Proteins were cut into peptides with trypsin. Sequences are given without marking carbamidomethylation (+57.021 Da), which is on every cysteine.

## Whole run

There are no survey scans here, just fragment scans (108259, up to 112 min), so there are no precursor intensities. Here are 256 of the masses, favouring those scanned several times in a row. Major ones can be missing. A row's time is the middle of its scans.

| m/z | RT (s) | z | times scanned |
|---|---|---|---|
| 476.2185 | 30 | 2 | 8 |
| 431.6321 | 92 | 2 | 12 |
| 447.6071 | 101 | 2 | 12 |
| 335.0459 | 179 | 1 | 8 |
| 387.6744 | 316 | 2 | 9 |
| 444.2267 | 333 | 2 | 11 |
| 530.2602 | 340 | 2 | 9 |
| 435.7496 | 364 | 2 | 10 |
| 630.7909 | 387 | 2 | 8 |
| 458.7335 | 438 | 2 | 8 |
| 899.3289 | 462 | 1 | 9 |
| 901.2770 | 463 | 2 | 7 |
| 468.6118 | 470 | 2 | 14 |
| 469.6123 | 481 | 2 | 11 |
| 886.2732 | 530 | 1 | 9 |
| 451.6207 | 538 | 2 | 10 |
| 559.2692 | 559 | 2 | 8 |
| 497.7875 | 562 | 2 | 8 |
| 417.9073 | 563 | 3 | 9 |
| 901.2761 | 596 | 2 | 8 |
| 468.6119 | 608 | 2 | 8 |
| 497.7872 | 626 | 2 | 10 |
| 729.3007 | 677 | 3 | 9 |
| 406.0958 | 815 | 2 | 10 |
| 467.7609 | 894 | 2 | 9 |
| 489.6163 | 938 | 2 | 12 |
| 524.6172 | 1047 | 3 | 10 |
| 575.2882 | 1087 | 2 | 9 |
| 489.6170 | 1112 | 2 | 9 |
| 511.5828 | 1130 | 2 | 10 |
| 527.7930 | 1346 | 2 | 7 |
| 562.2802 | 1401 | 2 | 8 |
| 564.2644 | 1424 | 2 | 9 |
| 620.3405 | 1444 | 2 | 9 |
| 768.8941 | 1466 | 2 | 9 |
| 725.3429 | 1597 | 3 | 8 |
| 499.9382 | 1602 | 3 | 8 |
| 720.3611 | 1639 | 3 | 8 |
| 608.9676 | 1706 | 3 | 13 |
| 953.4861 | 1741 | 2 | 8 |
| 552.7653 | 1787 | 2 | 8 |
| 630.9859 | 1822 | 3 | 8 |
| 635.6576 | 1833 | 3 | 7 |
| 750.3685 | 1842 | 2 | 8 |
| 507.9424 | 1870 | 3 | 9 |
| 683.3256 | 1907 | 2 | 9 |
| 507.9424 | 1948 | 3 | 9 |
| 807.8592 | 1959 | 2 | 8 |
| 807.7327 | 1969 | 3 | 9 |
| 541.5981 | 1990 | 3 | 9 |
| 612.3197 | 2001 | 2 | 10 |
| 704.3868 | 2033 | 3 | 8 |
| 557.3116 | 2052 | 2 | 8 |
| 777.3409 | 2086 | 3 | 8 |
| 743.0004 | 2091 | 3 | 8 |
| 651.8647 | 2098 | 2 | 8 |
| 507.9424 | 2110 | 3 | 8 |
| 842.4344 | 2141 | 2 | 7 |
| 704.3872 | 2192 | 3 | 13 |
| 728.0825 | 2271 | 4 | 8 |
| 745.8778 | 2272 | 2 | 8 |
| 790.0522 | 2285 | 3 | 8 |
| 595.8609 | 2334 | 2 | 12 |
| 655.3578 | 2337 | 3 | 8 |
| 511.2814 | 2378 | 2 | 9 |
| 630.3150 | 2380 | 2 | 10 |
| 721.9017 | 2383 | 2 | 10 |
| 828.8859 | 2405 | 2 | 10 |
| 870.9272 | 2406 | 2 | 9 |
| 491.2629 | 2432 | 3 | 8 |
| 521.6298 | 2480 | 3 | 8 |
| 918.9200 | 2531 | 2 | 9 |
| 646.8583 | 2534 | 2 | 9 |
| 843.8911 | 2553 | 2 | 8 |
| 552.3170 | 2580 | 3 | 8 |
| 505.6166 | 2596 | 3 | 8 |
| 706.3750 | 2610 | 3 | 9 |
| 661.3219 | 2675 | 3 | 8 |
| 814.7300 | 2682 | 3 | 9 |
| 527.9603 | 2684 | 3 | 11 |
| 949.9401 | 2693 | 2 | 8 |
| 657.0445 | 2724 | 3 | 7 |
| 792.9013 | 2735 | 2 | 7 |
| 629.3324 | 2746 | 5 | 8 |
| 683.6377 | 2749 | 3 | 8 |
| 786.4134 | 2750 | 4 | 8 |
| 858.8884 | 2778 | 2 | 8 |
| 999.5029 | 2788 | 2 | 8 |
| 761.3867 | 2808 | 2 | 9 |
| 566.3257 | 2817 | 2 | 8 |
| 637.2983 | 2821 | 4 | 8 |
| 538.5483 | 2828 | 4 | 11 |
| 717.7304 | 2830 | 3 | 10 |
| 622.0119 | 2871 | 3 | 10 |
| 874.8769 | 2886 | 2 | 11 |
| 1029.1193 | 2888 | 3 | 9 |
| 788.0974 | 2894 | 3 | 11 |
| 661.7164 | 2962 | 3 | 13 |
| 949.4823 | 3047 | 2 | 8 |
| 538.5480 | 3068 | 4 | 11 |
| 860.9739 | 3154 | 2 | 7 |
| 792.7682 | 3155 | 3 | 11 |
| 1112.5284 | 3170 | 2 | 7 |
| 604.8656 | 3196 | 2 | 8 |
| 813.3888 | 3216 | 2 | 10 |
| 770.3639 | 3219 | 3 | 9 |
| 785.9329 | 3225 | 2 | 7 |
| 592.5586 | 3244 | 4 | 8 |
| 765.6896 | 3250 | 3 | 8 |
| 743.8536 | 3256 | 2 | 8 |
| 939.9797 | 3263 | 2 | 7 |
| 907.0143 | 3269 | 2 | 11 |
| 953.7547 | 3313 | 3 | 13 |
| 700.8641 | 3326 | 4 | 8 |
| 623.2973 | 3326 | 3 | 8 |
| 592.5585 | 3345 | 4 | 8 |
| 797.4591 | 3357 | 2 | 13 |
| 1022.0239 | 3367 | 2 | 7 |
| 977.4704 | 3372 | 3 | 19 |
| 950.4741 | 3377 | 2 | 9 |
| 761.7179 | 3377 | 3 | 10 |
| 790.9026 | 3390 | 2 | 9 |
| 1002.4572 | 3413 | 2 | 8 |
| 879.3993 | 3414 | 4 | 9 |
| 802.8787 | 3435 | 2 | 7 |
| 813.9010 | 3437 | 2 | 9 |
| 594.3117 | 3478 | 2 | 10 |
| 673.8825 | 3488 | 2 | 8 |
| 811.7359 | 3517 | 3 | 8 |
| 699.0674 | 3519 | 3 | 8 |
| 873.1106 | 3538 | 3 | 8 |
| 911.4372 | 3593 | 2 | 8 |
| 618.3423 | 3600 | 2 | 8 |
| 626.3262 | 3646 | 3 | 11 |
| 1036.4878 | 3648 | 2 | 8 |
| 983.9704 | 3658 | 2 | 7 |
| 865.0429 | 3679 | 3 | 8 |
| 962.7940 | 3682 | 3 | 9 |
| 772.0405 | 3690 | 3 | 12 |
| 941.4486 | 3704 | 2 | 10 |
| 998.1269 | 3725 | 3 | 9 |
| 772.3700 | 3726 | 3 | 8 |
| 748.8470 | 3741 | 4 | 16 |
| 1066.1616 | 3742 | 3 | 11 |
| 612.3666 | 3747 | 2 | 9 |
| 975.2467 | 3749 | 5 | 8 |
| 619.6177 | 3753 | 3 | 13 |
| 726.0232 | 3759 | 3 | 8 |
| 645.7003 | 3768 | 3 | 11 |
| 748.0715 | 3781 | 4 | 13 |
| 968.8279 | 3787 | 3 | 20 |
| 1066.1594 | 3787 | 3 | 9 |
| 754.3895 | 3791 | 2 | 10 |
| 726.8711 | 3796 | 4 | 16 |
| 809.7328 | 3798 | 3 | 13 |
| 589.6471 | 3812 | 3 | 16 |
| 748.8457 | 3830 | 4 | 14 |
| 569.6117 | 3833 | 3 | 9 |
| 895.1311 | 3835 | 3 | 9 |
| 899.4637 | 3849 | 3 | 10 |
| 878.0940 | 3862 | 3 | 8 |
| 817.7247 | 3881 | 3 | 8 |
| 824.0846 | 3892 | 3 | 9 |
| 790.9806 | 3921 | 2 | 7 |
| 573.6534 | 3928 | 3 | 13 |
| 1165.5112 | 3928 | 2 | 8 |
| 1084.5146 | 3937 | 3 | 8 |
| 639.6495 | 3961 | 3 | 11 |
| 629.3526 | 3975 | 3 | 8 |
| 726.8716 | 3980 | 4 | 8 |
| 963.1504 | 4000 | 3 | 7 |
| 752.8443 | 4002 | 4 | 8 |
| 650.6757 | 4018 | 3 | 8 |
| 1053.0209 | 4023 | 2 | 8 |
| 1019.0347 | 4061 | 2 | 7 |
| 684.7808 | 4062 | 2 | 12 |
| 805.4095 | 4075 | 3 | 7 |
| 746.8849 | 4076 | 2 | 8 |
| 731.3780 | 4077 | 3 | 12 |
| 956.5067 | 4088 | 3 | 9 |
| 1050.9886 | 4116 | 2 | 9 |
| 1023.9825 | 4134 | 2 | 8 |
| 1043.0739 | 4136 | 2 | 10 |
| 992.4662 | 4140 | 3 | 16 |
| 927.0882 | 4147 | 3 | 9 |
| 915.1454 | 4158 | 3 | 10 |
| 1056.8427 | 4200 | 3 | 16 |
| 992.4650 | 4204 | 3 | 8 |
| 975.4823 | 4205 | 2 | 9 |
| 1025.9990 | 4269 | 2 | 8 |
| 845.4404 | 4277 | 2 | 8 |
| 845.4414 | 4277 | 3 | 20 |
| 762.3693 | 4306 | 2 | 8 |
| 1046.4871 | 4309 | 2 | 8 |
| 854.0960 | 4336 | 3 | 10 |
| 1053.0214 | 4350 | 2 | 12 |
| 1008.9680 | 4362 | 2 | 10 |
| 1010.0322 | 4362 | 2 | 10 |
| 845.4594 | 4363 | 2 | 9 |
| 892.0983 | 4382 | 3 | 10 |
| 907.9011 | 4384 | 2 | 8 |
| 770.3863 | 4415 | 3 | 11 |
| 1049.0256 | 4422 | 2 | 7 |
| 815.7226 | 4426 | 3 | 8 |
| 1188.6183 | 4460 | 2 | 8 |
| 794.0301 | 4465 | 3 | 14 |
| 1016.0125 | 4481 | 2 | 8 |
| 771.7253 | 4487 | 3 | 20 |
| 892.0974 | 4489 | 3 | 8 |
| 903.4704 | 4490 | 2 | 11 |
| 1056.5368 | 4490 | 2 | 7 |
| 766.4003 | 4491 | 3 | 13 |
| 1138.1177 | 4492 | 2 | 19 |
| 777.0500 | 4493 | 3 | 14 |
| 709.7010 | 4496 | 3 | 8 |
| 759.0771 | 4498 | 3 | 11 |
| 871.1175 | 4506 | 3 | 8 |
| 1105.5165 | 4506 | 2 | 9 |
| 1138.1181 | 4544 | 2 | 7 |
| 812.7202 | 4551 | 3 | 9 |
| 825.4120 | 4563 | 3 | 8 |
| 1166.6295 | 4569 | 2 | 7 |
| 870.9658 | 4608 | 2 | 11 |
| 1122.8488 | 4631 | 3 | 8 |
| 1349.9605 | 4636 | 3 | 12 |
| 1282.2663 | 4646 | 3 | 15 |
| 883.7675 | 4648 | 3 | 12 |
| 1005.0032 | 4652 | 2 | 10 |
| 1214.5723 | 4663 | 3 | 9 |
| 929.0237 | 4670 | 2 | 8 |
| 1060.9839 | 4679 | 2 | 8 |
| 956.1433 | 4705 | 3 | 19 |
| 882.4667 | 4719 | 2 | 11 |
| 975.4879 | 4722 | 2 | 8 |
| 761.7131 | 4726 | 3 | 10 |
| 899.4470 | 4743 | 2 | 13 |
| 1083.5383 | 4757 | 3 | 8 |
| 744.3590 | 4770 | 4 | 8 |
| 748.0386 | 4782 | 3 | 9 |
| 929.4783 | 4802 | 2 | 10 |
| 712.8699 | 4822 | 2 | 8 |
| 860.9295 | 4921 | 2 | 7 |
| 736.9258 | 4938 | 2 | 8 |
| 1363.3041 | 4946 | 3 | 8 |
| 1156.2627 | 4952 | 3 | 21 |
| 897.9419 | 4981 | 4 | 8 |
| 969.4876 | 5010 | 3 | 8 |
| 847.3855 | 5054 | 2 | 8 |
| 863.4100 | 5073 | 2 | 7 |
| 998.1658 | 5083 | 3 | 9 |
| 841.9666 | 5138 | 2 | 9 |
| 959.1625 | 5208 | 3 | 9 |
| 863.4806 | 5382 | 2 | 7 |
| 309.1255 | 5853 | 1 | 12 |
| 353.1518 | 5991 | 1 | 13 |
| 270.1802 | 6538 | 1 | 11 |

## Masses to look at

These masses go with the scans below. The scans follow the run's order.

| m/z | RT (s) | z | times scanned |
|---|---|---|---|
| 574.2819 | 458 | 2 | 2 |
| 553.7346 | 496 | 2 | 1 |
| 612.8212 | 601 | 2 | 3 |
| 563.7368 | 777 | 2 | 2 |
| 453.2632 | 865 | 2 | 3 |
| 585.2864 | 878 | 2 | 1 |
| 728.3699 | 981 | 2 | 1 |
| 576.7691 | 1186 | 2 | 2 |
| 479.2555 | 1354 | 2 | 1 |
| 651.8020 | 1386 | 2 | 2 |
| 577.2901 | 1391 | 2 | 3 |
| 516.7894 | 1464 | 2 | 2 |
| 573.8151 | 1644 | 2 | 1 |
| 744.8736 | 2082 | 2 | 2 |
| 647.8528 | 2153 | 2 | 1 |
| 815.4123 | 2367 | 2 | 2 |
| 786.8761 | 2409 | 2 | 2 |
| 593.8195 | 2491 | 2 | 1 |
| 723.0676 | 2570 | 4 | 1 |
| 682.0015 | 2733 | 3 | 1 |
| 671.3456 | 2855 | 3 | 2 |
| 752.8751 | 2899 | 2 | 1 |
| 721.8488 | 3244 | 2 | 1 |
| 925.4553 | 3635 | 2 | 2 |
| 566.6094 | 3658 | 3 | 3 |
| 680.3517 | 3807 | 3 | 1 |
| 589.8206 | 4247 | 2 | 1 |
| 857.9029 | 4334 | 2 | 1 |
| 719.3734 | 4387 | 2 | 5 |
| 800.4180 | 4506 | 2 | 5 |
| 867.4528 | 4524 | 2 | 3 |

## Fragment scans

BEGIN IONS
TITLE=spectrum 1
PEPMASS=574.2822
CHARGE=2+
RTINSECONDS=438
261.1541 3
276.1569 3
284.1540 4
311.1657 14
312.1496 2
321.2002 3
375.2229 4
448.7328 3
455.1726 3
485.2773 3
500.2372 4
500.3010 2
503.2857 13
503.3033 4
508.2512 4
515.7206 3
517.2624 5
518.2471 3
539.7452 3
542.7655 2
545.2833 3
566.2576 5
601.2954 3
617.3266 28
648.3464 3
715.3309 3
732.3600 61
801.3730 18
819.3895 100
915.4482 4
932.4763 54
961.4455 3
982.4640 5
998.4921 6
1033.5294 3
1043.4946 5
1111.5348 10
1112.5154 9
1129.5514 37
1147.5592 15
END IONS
Fragment assignments: 311.1657 b(3)-H2O | 312.1496 b(3)-NH3 | 517.2624 y(10)++ | 715.3309 y(7)-NH3 | 732.3600 y(7) | 801.3730 y(8)-H2O | 819.3895 y(8) | 915.4482 y(9)-NH3 | 932.4763 y(9) | 1033.5294 y(10) | 1147.5592 precursor
ID: NTLSENGGVTR
Assignment confidence: moderate, 75%

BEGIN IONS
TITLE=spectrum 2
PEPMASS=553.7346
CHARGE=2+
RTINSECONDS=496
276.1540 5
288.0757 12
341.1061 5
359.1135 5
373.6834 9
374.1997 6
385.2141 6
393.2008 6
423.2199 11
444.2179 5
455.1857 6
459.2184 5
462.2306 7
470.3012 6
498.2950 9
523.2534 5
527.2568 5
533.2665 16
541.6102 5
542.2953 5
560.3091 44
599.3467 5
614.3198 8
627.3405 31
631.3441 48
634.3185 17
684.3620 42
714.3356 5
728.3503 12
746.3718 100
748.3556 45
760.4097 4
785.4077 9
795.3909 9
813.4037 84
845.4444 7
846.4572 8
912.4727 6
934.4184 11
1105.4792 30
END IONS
Fragment assignments: 276.1540 y(2) | 341.1061 b(4)-H2O | 359.1135 b(4) | 444.2179 y(3)-H2O | 462.2306 y(3) | 533.2665 y(4) | 634.3185 y(5) | 748.3556 y(6) | 934.4184 y(8)
ID: GDDANTAWEK
Assignment confidence: very high, 99%

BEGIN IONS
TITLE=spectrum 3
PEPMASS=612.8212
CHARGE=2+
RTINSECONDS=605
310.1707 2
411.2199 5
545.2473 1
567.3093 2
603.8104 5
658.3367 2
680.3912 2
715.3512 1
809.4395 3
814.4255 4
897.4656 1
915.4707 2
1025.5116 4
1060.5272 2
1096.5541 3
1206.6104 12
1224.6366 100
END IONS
Fragment assignments: 310.1707 y(2) | 411.2199 y(3) | 545.2473 b(5) | 567.3093 y(5) | 603.8104 precursor-H2O++ | 658.3367 b(6) | 680.3912 y(6) | 715.3512 b(7) | 809.4395 y(7) | 814.4255 b(8) | 897.4656 b(9)-H2O | 915.4707 b(9) | 1025.5116 y(9) | 1060.5272 b(10)-H2O | 1096.5541 y(10) | 1224.6366 precursor
ID: KASEELGVTYK
Assignment confidence: very high, 99%

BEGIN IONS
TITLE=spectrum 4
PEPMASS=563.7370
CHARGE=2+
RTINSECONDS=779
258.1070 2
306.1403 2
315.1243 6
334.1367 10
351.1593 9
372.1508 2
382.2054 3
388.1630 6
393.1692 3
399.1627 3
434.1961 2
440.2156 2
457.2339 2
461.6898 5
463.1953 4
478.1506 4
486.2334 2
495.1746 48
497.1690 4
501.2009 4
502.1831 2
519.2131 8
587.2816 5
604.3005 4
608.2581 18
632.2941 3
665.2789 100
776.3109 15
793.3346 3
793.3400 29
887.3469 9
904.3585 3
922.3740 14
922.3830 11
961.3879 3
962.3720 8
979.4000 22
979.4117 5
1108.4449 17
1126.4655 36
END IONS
Fragment assignments: 258.1070 internal-EQ | 306.1403 a(3) | 315.1243 internal-GEQ | 334.1367 b(3) | 461.6898 y(7)++ | 478.1506 y(3)-NH3 | 495.1746 y(3) | 501.2009 b(5)-H2O | 502.1831 b(5)-NH3 | 519.2131 b(5) | 604.3005 a(6) | 608.2581 y(4) | 632.2941 b(6) | 665.2789 y(5) | 776.3109 y(6)-NH3 | 793.3400 y(6) | 904.3585 y(7)-H2O | 922.3830 y(7) | 961.3879 y(8)-H2O | 962.3720 y(8)-NH3 | 979.4117 y(8) | 1126.4655 precursor
ID: FGEQGICCR
Assignment confidence: very high, 99%

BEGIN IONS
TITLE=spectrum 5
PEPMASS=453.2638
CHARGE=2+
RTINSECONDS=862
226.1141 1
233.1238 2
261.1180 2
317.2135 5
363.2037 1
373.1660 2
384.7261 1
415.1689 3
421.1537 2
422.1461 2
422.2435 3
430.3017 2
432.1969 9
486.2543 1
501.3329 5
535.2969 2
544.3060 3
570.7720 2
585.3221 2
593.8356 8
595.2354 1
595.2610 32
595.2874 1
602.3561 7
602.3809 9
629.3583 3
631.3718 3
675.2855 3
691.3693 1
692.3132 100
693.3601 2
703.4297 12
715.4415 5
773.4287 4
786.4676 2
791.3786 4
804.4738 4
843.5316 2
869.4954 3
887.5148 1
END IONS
Fragment assignments: 317.2135 y(3) | 430.3017 y(4) | 501.3329 y(5) | 602.3809 y(6) | 703.4297 y(7) | 786.4676 y(8)-H2O | 804.4738 y(8)
ID: TTTTALLGK
Assignment confidence: high, 90%

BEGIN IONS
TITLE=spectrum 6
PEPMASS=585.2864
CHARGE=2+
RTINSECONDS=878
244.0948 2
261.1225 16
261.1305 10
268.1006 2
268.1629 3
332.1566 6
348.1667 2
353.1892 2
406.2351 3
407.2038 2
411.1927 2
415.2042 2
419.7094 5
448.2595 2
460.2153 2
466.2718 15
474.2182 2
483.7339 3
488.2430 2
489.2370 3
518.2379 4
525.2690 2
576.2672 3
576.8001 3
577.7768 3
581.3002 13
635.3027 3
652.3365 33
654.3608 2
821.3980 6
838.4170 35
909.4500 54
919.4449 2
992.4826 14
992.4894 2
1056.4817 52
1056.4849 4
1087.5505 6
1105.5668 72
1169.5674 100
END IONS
Fragment assignments: 261.1225 b(2) | 268.1629 b(3)-CH4SO | 332.1566 b(3) | 411.1927 y(6)-NH3++ | 419.7094 y(6)++ | 448.2595 y(3)-H2O | 466.2718 y(3) | 518.2379 b(4) | 581.3002 y(4) | 635.3027 y(5)-NH3 | 652.3365 y(5) | 821.3980 y(6)-NH3 | 838.4170 y(6) | 909.4500 y(7) | 992.4894 y(8)-CH4SO | 1056.4849 y(8) | 1169.5674 precursor
ID: IM[+15.9949]AWADKYR
Assignment confidence: very high, 99%

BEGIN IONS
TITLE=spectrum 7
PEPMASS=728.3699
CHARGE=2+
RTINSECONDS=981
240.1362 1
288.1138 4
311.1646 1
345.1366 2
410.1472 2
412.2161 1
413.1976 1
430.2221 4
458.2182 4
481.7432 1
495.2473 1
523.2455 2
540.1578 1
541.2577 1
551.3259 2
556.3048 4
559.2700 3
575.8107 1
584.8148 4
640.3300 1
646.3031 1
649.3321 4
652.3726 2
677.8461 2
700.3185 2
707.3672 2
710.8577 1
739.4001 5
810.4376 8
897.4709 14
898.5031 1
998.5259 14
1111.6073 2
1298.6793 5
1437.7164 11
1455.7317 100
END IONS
Fragment assignments: 288.1138 b(3) | 345.1366 b(4) | 458.2182 b(5) | 541.2577 b(6)-H2O | 551.3259 y(4) | 556.3048 y(10)++ | 559.2700 b(6) | 575.8107 y(11)-H2O++ | 584.8148 y(11)++ | 640.3300 y(12)-H2O++ | 646.3031 b(7) | 649.3321 y(12)++ | 652.3726 y(5) | 677.8461 y(13)++ | 739.4001 y(6) | 810.4376 y(7) | 897.4709 y(8) | 998.5259 y(9) | 1111.6073 y(10) | 1455.7317 precursor
ID: TGEGLTSASTFTKR
Assignment confidence: very high, 99%

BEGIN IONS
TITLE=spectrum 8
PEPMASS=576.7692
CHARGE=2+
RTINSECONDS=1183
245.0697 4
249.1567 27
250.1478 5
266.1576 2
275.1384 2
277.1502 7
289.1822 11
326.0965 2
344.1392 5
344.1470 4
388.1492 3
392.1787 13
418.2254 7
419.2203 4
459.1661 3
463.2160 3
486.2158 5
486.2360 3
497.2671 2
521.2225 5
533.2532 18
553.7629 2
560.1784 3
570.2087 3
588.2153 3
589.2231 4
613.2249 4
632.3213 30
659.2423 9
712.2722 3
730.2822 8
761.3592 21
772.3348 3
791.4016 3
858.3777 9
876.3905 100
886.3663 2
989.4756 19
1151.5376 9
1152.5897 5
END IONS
Fragment assignments: 249.1567 a(2) | 277.1502 b(2) | 289.1822 y(3) | 392.1787 b(3) | 418.2254 y(4) | 459.1661 internal-DEVD | 486.2360 y(9)-H2O++ | 521.2225 b(4) | 533.2532 y(5) | 632.3213 y(6) | 761.3592 y(7) | 858.3777 y(8)-H2O | 876.3905 y(8) | 989.4756 y(9)
ID: YLDEVDEAAK
Assignment confidence: very high, 99%

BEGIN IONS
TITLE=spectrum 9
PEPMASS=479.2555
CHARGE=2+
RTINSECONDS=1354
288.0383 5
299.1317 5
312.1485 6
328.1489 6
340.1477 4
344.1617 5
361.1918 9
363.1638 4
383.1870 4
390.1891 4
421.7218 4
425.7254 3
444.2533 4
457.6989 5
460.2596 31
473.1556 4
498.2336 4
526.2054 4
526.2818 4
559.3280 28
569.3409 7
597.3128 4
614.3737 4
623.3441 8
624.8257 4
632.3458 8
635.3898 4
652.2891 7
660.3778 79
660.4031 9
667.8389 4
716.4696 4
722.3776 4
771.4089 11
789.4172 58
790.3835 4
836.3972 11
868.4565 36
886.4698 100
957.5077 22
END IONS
Fragment assignments: 328.1489 internal-PET | 344.1617 y(2)-NH3 | 361.1918 y(2) | 460.2596 y(3) | 526.2818 internal-PETVV | 559.3280 y(4) | 597.3128 b(6) | 660.3778 y(5) | 771.4089 y(6)-H2O | 789.4172 y(6) | 868.4565 y(7)-H2O | 886.4698 y(7) | 957.5077 precursor
ID: APETVVWR
Assignment confidence: very high, 99%

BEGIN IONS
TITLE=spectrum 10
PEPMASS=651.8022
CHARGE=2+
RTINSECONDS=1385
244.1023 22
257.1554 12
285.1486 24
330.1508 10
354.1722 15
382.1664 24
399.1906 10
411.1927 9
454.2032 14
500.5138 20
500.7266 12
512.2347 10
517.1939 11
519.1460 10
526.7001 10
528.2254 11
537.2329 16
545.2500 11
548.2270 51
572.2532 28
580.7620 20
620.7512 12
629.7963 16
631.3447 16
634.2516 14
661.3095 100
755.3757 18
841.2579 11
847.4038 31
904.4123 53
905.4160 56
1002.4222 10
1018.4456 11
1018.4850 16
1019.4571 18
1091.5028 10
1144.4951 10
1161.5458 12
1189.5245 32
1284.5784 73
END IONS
Fragment assignments: 285.1486 b(4) | 382.1664 b(5)-NH3 | 399.1906 b(5) | 500.7266 y(8)-H2O++ | 545.2500 y(9)++ | 548.2270 y(4) | 572.2532 y(10)-NH3++ | 580.7620 y(10)++ | 661.3095 y(5) | 755.3757 b(8) | 847.4038 y(6) | 904.4123 y(7) | 905.4160 y(7) iso1 | 1018.4456 y(8)
ID: AAAANGWIDEER
Assignment confidence: very high, 99%

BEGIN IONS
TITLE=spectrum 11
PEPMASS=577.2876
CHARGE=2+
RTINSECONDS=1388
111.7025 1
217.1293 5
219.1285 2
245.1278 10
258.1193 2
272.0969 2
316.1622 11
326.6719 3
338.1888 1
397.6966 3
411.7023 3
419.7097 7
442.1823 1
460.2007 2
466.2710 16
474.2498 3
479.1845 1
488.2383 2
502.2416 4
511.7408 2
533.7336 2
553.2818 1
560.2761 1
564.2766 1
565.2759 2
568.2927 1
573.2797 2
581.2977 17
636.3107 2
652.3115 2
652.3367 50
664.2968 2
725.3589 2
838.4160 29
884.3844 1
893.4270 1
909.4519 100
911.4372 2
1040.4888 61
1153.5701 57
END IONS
Compared with scan 6, the neutral mass is about 16.00 Da lighter. Recurring here: scan 6's y(3), y(4), y(5), y(6), y(6)++ and y(7). Shifted by that mass: scan 6's b(2) to 245.1278, b(3) to 316.1622, b(4) to 502.2416, y(8) to 1040.4888.
Fragment assignments: 245.1278 b(2) | 258.1193 internal-AW | 316.1622 b(3) | 326.6719 y(5)++ | 419.7097 y(6)++ | 460.2007 internal-MAWA | 466.2710 y(3) | 474.2498 a(4) | 502.2416 b(4) | 511.7408 y(8)-H2O++ | 564.2766 y(4)-NH3 | 568.2927 precursor-H2O++ | 573.2797 b(5) | 581.2977 y(4) | 652.3367 y(5) | 838.4160 y(6) | 909.4519 y(7) | 1040.4888 y(8) | 1153.5701 precursor
ID: IMAWADKYR
Assignment confidence: very high, 99%

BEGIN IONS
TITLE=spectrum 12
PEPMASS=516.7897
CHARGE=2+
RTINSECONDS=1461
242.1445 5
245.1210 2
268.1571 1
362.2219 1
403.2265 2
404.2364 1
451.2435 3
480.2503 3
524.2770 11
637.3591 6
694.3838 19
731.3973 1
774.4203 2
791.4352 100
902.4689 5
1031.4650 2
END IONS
Fragment assignments: 245.1210 y(2)-NH3 | 451.2435 y(8)-H2O++ | 524.2770 y(4) | 637.3591 y(5) | 694.3838 y(6) | 774.4203 y(7)-NH3 | 791.4352 y(7) | 902.4689 y(8)-NH3
ID: LQPGIYVSR
Assignment confidence: very high, 99%

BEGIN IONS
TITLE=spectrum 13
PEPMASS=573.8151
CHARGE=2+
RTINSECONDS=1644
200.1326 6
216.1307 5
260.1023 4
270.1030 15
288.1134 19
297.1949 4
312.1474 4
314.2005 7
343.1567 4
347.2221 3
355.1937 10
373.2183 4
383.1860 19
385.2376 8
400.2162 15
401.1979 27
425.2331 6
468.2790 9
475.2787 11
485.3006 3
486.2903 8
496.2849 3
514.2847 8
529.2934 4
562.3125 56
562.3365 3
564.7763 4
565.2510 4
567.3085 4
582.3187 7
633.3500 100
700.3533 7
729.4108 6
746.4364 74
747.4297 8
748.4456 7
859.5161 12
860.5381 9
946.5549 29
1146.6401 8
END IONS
Fragment assignments: 216.1307 y(2)-H2O | 270.1030 b(3)-H2O | 288.1134 b(3) | 347.2221 y(3) | 383.1860 b(4)-H2O | 385.2376 internal-SLLA | 401.1979 b(4) | 475.2787 y(5) | 486.2903 a(5) | 496.2849 b(5)-H2O | 514.2847 b(5) | 529.2934 y(11)-H2O++ | 562.3125 y(6) | 567.3085 b(6)-H2O | 633.3500 y(7) | 729.4108 y(8)-NH3 | 746.4364 y(8) | 859.5161 y(9) | 946.5549 y(10)
ID: AESLLASGAISK
Assignment confidence: very high, 99%

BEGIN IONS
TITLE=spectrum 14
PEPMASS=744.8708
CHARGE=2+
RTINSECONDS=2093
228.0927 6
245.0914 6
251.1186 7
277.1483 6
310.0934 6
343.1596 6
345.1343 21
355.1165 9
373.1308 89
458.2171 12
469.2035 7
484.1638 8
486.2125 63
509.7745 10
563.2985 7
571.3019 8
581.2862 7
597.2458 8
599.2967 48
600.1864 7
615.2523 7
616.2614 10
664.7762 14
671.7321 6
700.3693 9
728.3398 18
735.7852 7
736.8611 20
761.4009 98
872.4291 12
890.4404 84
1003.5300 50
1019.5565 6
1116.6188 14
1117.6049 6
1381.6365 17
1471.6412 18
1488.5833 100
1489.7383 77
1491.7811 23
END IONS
Fragment assignments: 355.1165 b(4)-H2O | 373.1308 b(4) | 458.2171 a(5) | 486.2125 b(5) | 563.2985 y(5) | 571.3019 a(6) | 581.2862 b(6)-H2O | 599.2967 b(6) | 728.3398 b(7) | 761.4009 y(7) | 872.4291 y(8)-H2O | 890.4404 y(8) | 1003.5300 y(9) | 1116.6188 y(10)
ID: DGAEIIEPTTDTVK
Assignment confidence: high, 90%

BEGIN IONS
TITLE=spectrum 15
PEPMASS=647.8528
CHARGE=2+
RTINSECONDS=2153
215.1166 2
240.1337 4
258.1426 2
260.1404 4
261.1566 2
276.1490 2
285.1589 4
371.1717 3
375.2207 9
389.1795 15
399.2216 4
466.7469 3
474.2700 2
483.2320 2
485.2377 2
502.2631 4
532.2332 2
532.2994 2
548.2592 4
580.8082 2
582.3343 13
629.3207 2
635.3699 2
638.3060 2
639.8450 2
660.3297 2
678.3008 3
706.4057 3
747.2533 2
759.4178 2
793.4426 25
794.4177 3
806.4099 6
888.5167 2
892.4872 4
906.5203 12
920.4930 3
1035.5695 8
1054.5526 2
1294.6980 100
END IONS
Fragment assignments: 258.1426 y(2)-H2O | 260.1404 b(2) | 276.1490 y(2) | 375.2207 y(3) | 474.2700 b(4) | 582.3343 y(10)++ | 635.3699 y(5) | 660.3297 b(6) | 892.4872 a(8) | 920.4930 b(8) | 1035.5695 y(9) | 1294.6980 precursor
ID: MKTLGEFIVEK
Assignment confidence: very high, 99%

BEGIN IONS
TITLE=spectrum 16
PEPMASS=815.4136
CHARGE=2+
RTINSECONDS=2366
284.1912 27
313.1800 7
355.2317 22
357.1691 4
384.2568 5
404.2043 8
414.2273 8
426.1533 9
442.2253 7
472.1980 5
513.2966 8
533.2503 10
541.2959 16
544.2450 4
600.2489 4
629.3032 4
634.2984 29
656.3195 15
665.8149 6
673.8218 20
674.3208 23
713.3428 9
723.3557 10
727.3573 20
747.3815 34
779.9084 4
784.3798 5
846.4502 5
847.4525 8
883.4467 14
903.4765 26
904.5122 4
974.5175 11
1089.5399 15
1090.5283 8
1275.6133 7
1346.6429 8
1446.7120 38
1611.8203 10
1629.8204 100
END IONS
Fragment assignments: 284.1912 b(3) | 355.2317 b(4) | 404.2043 y(4) | 513.2966 a(6) | 533.2503 y(5) | 541.2959 b(6) | 629.3032 y(13)-H2O++ | 634.2984 y(6) | 656.3195 b(7) | 673.8218 y(14)++ | 674.3208 y(14)++ iso1 | 723.3557 y(15)++ | 727.3573 b(8) | 747.3815 y(7) | 779.9084 y(16)++ | 784.3798 b(9) | 846.4502 y(8) | 883.4467 b(10) | 903.4765 y(9) | 974.5175 y(10) | 1089.5399 y(11) | 1275.6133 y(13) | 1346.6429 y(14) | 1629.8204 precursor
ID: ALVAGEDAGVLTEEGAK
Assignment confidence: very high, 99%

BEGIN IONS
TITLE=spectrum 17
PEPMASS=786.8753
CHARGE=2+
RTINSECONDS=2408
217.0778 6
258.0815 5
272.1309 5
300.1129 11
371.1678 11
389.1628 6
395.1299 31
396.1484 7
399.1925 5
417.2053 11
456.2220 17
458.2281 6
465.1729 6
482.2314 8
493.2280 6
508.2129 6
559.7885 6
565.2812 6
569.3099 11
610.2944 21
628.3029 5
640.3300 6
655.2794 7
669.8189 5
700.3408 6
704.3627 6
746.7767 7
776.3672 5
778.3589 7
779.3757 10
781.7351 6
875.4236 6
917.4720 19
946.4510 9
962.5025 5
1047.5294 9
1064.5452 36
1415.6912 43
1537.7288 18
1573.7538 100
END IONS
Fragment assignments: 389.1628 b(4) | 778.3589 precursor-NH3++
ID: TSEATFDIQYGNVK
Assignment confidence: low, 60%

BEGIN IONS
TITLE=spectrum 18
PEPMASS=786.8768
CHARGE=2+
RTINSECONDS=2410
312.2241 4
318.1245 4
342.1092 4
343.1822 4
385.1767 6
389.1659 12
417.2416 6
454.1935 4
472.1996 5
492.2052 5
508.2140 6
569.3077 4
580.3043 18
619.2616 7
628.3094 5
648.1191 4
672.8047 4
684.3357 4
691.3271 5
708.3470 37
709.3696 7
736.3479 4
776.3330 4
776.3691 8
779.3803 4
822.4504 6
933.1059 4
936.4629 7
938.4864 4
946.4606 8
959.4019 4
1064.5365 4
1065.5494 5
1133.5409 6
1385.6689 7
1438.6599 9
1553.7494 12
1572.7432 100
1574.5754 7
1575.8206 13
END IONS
Fragment assignments: 318.1245 b(3) | 389.1659 b(4) | 417.2416 y(4) | 472.1996 b(5)-H2O | 580.3043 y(5) | 619.2616 b(6)-H2O | 628.3094 y(11)++ | 684.3357 y(12)-NH3++ | 691.3271 y(6)-NH3 | 708.3470 y(6) | 736.3479 y(13)++ | 936.4629 y(8) | 1065.5494 y(9)-H2O | 1572.7432 precursor
ID: TSEATFDIQYGNVK
Assignment confidence: high, 90%

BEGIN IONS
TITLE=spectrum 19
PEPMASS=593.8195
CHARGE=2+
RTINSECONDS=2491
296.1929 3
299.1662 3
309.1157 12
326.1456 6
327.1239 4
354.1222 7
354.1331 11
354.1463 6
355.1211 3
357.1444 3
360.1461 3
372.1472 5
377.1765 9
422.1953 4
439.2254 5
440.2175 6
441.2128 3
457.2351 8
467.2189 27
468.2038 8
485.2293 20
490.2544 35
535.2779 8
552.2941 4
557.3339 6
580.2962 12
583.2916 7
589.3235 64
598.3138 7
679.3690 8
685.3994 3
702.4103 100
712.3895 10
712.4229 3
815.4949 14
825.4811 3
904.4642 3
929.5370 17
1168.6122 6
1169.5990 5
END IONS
Fragment assignments: 299.1662 internal-ANI | 354.1463 b(4)-H2O | 355.1211 b(4)-NH3 | 360.1461 y(3)-NH3 | 372.1472 b(4) | 377.1765 y(3) | 457.2351 a(5) | 467.2189 b(5)-H2O | 468.2038 b(5)-NH3 | 485.2293 b(5) | 490.2544 y(4) | 580.2962 b(6)-H2O | 589.3235 y(5) | 598.3138 b(6) | 679.3690 b(7)-H2O | 702.4103 y(6) | 815.4949 y(7) | 929.5370 y(8)
ID: EGANILVLSDR
Assignment confidence: very high, 99%

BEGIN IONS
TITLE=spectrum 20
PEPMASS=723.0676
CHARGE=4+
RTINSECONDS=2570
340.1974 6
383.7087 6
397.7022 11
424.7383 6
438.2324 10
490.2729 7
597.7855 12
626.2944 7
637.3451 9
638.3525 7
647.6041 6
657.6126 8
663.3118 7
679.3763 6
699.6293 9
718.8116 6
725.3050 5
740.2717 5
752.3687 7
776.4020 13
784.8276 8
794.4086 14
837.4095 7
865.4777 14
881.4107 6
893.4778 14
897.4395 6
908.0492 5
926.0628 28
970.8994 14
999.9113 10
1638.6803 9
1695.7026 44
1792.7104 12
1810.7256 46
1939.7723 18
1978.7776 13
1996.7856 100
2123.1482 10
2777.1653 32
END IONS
Fragment assignments: 397.7022 b(9)++ | 438.2324 b(10)-H2O++ | 490.2729 y(4) | 597.7855 b(13)++ | 626.2944 b(14)++ | 637.3451 y(5) | 638.3525 y(5) iso1 | 718.8116 precursor-NH3++++ | 752.3687 y(6) | 776.4020 b(9)-H2O | 794.4086 b(9) | 865.4777 a(10) | 881.4107 y(7) | 893.4778 b(10) | 926.0628 y(26)+++ | 1638.6803 y(13) | 1695.7026 y(14) | 1792.7104 y(15)-H2O | 1810.7256 y(15) | 1939.7723 y(16) | 1978.7776 y(17)-H2O | 1996.7856 y(17)
ID: IGATHGGISVGEDGATHQCCEDFALMR
Assignment confidence: high, 90%

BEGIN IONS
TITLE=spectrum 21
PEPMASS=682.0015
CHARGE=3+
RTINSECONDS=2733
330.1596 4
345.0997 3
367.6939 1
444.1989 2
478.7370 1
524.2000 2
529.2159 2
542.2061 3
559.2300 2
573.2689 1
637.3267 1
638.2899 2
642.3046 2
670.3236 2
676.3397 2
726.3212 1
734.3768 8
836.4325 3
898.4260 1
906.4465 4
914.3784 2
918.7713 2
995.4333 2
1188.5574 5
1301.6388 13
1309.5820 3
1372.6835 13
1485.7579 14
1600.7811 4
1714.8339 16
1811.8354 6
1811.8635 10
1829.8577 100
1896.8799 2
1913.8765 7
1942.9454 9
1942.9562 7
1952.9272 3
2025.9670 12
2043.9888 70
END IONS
Fragment assignments: 330.1596 b(3) | 345.0997 internal-DND | 367.6939 y(8)++ | 444.1989 b(4) | 542.2061 b(5)-NH3 | 559.2300 b(5) | 637.3267 y(7) | 726.3212 b(7)-NH3 | 734.3768 y(8) | 1188.5574 y(12) | 1301.6388 y(13) | 1372.6835 y(14) | 1485.7579 y(15) | 1600.7811 y(16) | 1714.8339 y(17) | 1811.8635 y(18)-H2O | 1829.8577 y(18) | 1942.9454 y(19) | 2043.9888 precursor
ID: TIDNDLALTDHTPGFGSAAK
Assignment confidence: very high, 99%

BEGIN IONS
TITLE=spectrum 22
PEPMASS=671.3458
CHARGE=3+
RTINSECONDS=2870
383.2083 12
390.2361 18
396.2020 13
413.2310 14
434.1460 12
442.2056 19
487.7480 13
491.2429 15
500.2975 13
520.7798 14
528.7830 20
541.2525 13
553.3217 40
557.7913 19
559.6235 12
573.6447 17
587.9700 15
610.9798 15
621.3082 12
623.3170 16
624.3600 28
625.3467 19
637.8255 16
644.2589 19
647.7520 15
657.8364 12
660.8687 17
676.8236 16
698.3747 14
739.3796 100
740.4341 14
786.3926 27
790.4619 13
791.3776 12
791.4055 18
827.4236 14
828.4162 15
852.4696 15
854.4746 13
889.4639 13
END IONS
Fragment assignments: 383.2083 y(3) | 487.7480 b(10)++ | 553.3217 y(5) | 624.3600 y(6) | 739.3796 y(7) | 852.4696 y(8) | 889.4639 y(17)++
ID: FSTGGDKPAIWLDAGIHAR
Assignment confidence: high, 90%

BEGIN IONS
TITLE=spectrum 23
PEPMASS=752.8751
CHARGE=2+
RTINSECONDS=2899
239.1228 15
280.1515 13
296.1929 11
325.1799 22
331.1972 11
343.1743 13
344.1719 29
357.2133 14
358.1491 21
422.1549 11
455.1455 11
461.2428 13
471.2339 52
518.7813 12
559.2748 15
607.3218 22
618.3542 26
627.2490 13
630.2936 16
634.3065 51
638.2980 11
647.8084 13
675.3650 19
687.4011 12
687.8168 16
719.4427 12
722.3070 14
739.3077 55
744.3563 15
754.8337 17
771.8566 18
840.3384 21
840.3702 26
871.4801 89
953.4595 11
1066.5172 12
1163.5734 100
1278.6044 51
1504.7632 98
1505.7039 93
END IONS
Fragment assignments: 687.8168 y(12)-NH3++ | 739.3077 y(6) | 744.3563 precursor-NH3++ | 840.3702 y(7) | 953.4595 y(8) | 1066.5172 y(9) | 1163.5734 y(10)
ID: INNPILTNTDMMK
Assignment confidence: high, 90%

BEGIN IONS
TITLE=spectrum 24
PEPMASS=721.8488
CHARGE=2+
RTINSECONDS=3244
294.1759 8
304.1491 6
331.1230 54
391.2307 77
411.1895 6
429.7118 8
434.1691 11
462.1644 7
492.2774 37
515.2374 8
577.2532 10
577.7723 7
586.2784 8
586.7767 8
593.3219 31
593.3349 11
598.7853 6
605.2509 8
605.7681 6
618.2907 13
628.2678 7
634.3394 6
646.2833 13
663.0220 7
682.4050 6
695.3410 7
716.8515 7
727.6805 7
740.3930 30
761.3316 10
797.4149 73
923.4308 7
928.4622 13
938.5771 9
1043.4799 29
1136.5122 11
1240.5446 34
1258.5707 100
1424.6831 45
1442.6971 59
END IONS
Fragment assignments: 294.1759 y(2) | 331.1230 internal-SQD | 391.2307 y(3) | 462.1644 internal-SQDM | 492.2774 y(4) | 515.2374 b(5) | 586.2784 y(10)++ | 586.7767 y(10)++ iso1 | 593.3349 y(5) | 618.2907 a(6) | 628.2678 b(6)-H2O | 646.2833 b(6) | 740.3930 y(6) | 797.4149 y(7) | 928.4622 y(8) | 1043.4799 y(9) | 1240.5446 y(11)-H2O | 1258.5707 y(11) | 1442.6971 precursor
ID: AISQDMGFTTPFK
Assignment confidence: very high, 99%

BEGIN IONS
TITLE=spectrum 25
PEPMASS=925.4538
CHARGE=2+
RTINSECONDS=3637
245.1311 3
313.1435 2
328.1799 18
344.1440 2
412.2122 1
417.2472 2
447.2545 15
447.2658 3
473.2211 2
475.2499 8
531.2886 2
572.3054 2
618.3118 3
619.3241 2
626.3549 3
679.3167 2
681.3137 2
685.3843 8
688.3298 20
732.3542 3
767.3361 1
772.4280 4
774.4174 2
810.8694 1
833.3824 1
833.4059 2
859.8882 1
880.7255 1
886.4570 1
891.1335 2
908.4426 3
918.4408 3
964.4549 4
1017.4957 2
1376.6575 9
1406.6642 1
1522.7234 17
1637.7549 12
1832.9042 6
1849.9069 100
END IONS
Fragment assignments: 328.1799 b(3) | 417.2472 y(3) | 447.2545 a(4) | 475.2499 b(4) | 531.2886 y(4) | 572.3054 b(5) | 618.3118 y(5) | 679.3167 y(12)-H2O++ | 685.3843 b(6) | 688.3298 y(12)++ | 732.3542 y(6) | 772.4280 b(7) | 810.8694 y(14)-NH3++ | 833.4059 y(7) | 886.4570 b(8) | 964.4549 y(8) | 1017.4957 b(9) | 1522.7234 y(13) | 1637.7549 y(14) | 1849.9069 precursor
ID: VIDFPISNMTNSNIER
Assignment confidence: very high, 99%

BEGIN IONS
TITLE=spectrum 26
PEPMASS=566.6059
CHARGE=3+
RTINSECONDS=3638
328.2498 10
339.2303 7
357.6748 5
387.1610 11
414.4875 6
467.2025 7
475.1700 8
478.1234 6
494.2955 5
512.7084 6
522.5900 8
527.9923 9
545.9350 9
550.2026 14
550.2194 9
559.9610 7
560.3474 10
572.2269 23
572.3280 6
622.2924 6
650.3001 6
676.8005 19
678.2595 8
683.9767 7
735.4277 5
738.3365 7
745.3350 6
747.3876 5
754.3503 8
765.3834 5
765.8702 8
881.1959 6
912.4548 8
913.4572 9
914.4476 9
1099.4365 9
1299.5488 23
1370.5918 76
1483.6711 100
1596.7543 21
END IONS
Fragment assignments: 475.1700 y(4) | 550.2194 y(9)++ | 572.2269 y(5) | 1099.4365 y(9) | 1299.5488 y(11) | 1370.5918 y(12) | 1483.6711 y(13) | 1596.7543 y(14)
ID: TIIASLHEFNPMMGH
Assignment confidence: very high, 99%

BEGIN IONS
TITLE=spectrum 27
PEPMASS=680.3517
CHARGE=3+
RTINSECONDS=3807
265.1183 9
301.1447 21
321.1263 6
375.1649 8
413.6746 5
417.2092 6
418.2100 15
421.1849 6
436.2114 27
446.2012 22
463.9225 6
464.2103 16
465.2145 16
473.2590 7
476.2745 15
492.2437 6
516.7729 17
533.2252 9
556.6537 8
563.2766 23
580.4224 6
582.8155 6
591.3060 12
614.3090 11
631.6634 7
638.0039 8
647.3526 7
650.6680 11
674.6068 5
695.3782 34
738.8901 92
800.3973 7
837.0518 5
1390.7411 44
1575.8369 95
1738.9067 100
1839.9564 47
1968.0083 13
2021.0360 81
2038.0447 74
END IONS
Fragment assignments: 265.1183 internal-TY | 301.1447 b(4) | 446.2012 b(5)-H2O | 464.2103 b(5) | 476.2745 y(4) | 516.7729 y(9)++ | 563.2766 b(6) | 591.3060 y(5) | 695.3782 y(12)++ | 738.8901 y(13)++ | 1575.8369 y(14) | 1738.9067 y(15) | 1839.9564 y(16) | 1968.0083 y(18)
ID: AGATYVSPFLGRLDDISTR
Assignment confidence: very high, 99%

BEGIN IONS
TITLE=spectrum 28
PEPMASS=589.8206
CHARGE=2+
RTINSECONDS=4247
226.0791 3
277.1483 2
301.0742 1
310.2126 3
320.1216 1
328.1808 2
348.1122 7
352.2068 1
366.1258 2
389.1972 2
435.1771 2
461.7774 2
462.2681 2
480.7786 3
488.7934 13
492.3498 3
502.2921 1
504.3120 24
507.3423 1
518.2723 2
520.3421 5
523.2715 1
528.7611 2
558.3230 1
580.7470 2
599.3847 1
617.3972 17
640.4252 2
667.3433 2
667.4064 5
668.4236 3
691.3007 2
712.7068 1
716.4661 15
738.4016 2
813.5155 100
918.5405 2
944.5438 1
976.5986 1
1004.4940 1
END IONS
Fragment assignments: 277.1483 y(2)-NH3 | 310.2126 internal-PVL | 348.1122 b(3)-H2O | 366.1258 b(3) | 488.7934 y(8)++ | 504.3120 y(4) | 520.3421 internal-PVLPI | 617.3972 y(5) | 716.4661 y(6) | 813.5155 y(7)
ID: DSYPVLPIFK
Assignment confidence: very high, 99%

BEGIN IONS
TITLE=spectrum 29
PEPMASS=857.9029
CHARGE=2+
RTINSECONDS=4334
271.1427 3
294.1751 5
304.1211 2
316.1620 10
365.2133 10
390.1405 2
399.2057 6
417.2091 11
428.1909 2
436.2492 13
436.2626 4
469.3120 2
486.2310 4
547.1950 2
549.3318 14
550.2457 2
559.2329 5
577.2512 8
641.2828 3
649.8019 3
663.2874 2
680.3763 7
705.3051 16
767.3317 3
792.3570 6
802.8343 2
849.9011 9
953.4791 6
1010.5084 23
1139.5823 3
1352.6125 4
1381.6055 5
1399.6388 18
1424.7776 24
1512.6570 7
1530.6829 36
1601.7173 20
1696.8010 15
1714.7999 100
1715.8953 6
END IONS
Fragment assignments: 294.1751 y(2) | 316.1620 b(3) | 365.2133 y(3) | 390.1405 internal-TCQ | 399.2057 b(4)-H2O | 417.2091 b(4) | 436.2492 y(4) | 549.3318 y(5) | 559.2329 b(5)-H2O | 577.2512 b(5) | 641.2828 y(11)-NH3++ | 649.8019 y(11)++ | 680.3763 y(6) | 705.3051 b(6) | 792.3570 y(14)-H2O++ | 953.4791 y(8) | 1010.5084 y(9) | 1381.6055 y(12)-H2O | 1399.6388 y(12) | 1512.6570 y(13)-H2O | 1530.6829 y(13) | 1601.7173 y(14) | 1714.7999 precursor
ID: IAMTCQGSWMLAAFK
Assignment confidence: very high, 99%

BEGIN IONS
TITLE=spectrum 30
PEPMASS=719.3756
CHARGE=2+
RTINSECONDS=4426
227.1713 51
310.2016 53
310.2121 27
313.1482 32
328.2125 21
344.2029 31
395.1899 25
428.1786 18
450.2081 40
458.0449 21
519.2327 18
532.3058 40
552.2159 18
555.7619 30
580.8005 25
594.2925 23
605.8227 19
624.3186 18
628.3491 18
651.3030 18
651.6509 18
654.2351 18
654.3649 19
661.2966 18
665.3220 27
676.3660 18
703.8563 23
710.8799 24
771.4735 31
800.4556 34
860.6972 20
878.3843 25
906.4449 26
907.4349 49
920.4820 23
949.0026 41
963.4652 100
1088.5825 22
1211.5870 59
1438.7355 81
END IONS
Fragment assignments: 227.1713 b(2) | 310.2121 b(3)-H2O | 313.1482 y(2) | 428.1786 y(3) | 532.3058 b(5) | 555.7619 y(9)++ | 594.2925 internal-PRPQD | 710.8799 precursor-NH3++ | 906.4449 y(7) | 963.4652 y(8) | 1211.5870 y(10)
ID: IITFGPRPQDFF
Assignment confidence: moderate, 75%

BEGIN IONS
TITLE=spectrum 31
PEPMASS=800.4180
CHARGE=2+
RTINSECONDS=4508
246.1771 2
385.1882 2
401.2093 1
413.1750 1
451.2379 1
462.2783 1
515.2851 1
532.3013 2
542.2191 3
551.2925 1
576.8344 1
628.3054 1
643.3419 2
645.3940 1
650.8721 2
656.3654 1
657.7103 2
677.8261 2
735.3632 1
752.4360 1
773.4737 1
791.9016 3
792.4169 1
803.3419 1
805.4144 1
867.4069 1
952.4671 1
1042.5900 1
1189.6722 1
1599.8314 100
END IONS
Fragment assignments: 246.1771 y(2) | 413.1750 b(4) | 532.3013 y(5) | 542.2191 b(5) | 650.8721 y(12)++ | 677.8261 b(13)++ | 773.4737 y(7) | 791.9016 precursor-NH3++
ID: [-17.0265]-QGMLEGLDKLANTVK
Assignment confidence: high, 90%

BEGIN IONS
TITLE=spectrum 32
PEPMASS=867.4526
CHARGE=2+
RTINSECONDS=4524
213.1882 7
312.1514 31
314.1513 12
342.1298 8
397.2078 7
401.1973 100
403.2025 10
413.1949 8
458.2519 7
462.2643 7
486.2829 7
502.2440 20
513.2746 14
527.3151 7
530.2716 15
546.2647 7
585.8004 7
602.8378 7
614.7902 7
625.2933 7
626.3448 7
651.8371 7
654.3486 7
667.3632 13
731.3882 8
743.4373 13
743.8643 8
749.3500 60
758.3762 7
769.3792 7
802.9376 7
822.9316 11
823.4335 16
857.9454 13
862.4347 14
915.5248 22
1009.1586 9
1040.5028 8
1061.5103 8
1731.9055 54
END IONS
Fragment assignments: 530.2716 b(5) | 749.3500 y(7) | 857.9454 precursor-H2O++ | 862.4347 y(8)
ID: VLETSIDLLGFSAPDR isolated at M+1
Assignment confidence: low, 50%

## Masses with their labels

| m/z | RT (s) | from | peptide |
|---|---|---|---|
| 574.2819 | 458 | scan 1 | NTLSENGGVTR (uncertain) |
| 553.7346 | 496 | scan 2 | GDDANTAWEK |
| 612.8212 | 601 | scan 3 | KASEELGVTYK |
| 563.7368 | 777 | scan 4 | FGEQGICCR |
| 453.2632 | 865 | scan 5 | TTTTALLGK |
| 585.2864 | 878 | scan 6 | IM[+15.9949]AWADKYR |
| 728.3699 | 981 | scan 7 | TGEGLTSASTFTKR |
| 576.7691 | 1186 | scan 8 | YLDEVDEAAK |
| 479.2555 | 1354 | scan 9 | APETVVWR |
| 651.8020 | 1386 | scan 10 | AAAANGWIDEER |
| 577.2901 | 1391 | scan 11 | IMAWADKYR |
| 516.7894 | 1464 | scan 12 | LQPGIYVSR |
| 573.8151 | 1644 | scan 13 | AESLLASGAISK |
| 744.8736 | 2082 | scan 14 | DGAEIIEPTTDTVK |
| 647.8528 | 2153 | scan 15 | MKTLGEFIVEK |
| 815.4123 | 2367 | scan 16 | ALVAGEDAGVLTEEGAK |
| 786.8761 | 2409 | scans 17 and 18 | TSEATFDIQYGNVK |
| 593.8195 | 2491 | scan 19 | EGANILVLSDR |
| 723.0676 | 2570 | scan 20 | IGATHGGISVGEDGATHQCCEDFALMR |
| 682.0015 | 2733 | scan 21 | TIDNDLALTDHTPGFGSAAK |
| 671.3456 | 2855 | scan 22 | FSTGGDKPAIWLDAGIHAR |
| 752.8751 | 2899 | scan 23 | INNPILTNTDMMK |
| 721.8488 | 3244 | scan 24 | AISQDMGFTTPFK |
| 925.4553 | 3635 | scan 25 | VIDFPISNMTNSNIER |
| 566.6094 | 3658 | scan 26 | TIIASLHEFNPMMGH |
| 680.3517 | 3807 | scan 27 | AGATYVSPFLGRLDDISTR |
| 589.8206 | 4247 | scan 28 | DSYPVLPIFK |
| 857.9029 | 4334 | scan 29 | IAMTCQGSWMLAAFK |
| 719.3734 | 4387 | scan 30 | IITFGPRPQDFF (uncertain) |
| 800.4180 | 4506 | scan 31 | [-17.0265]-QGMLEGLDKLANTVK |
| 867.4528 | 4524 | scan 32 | VLETSIDLLGFSAPDR isolated at M+1 (uncertain) |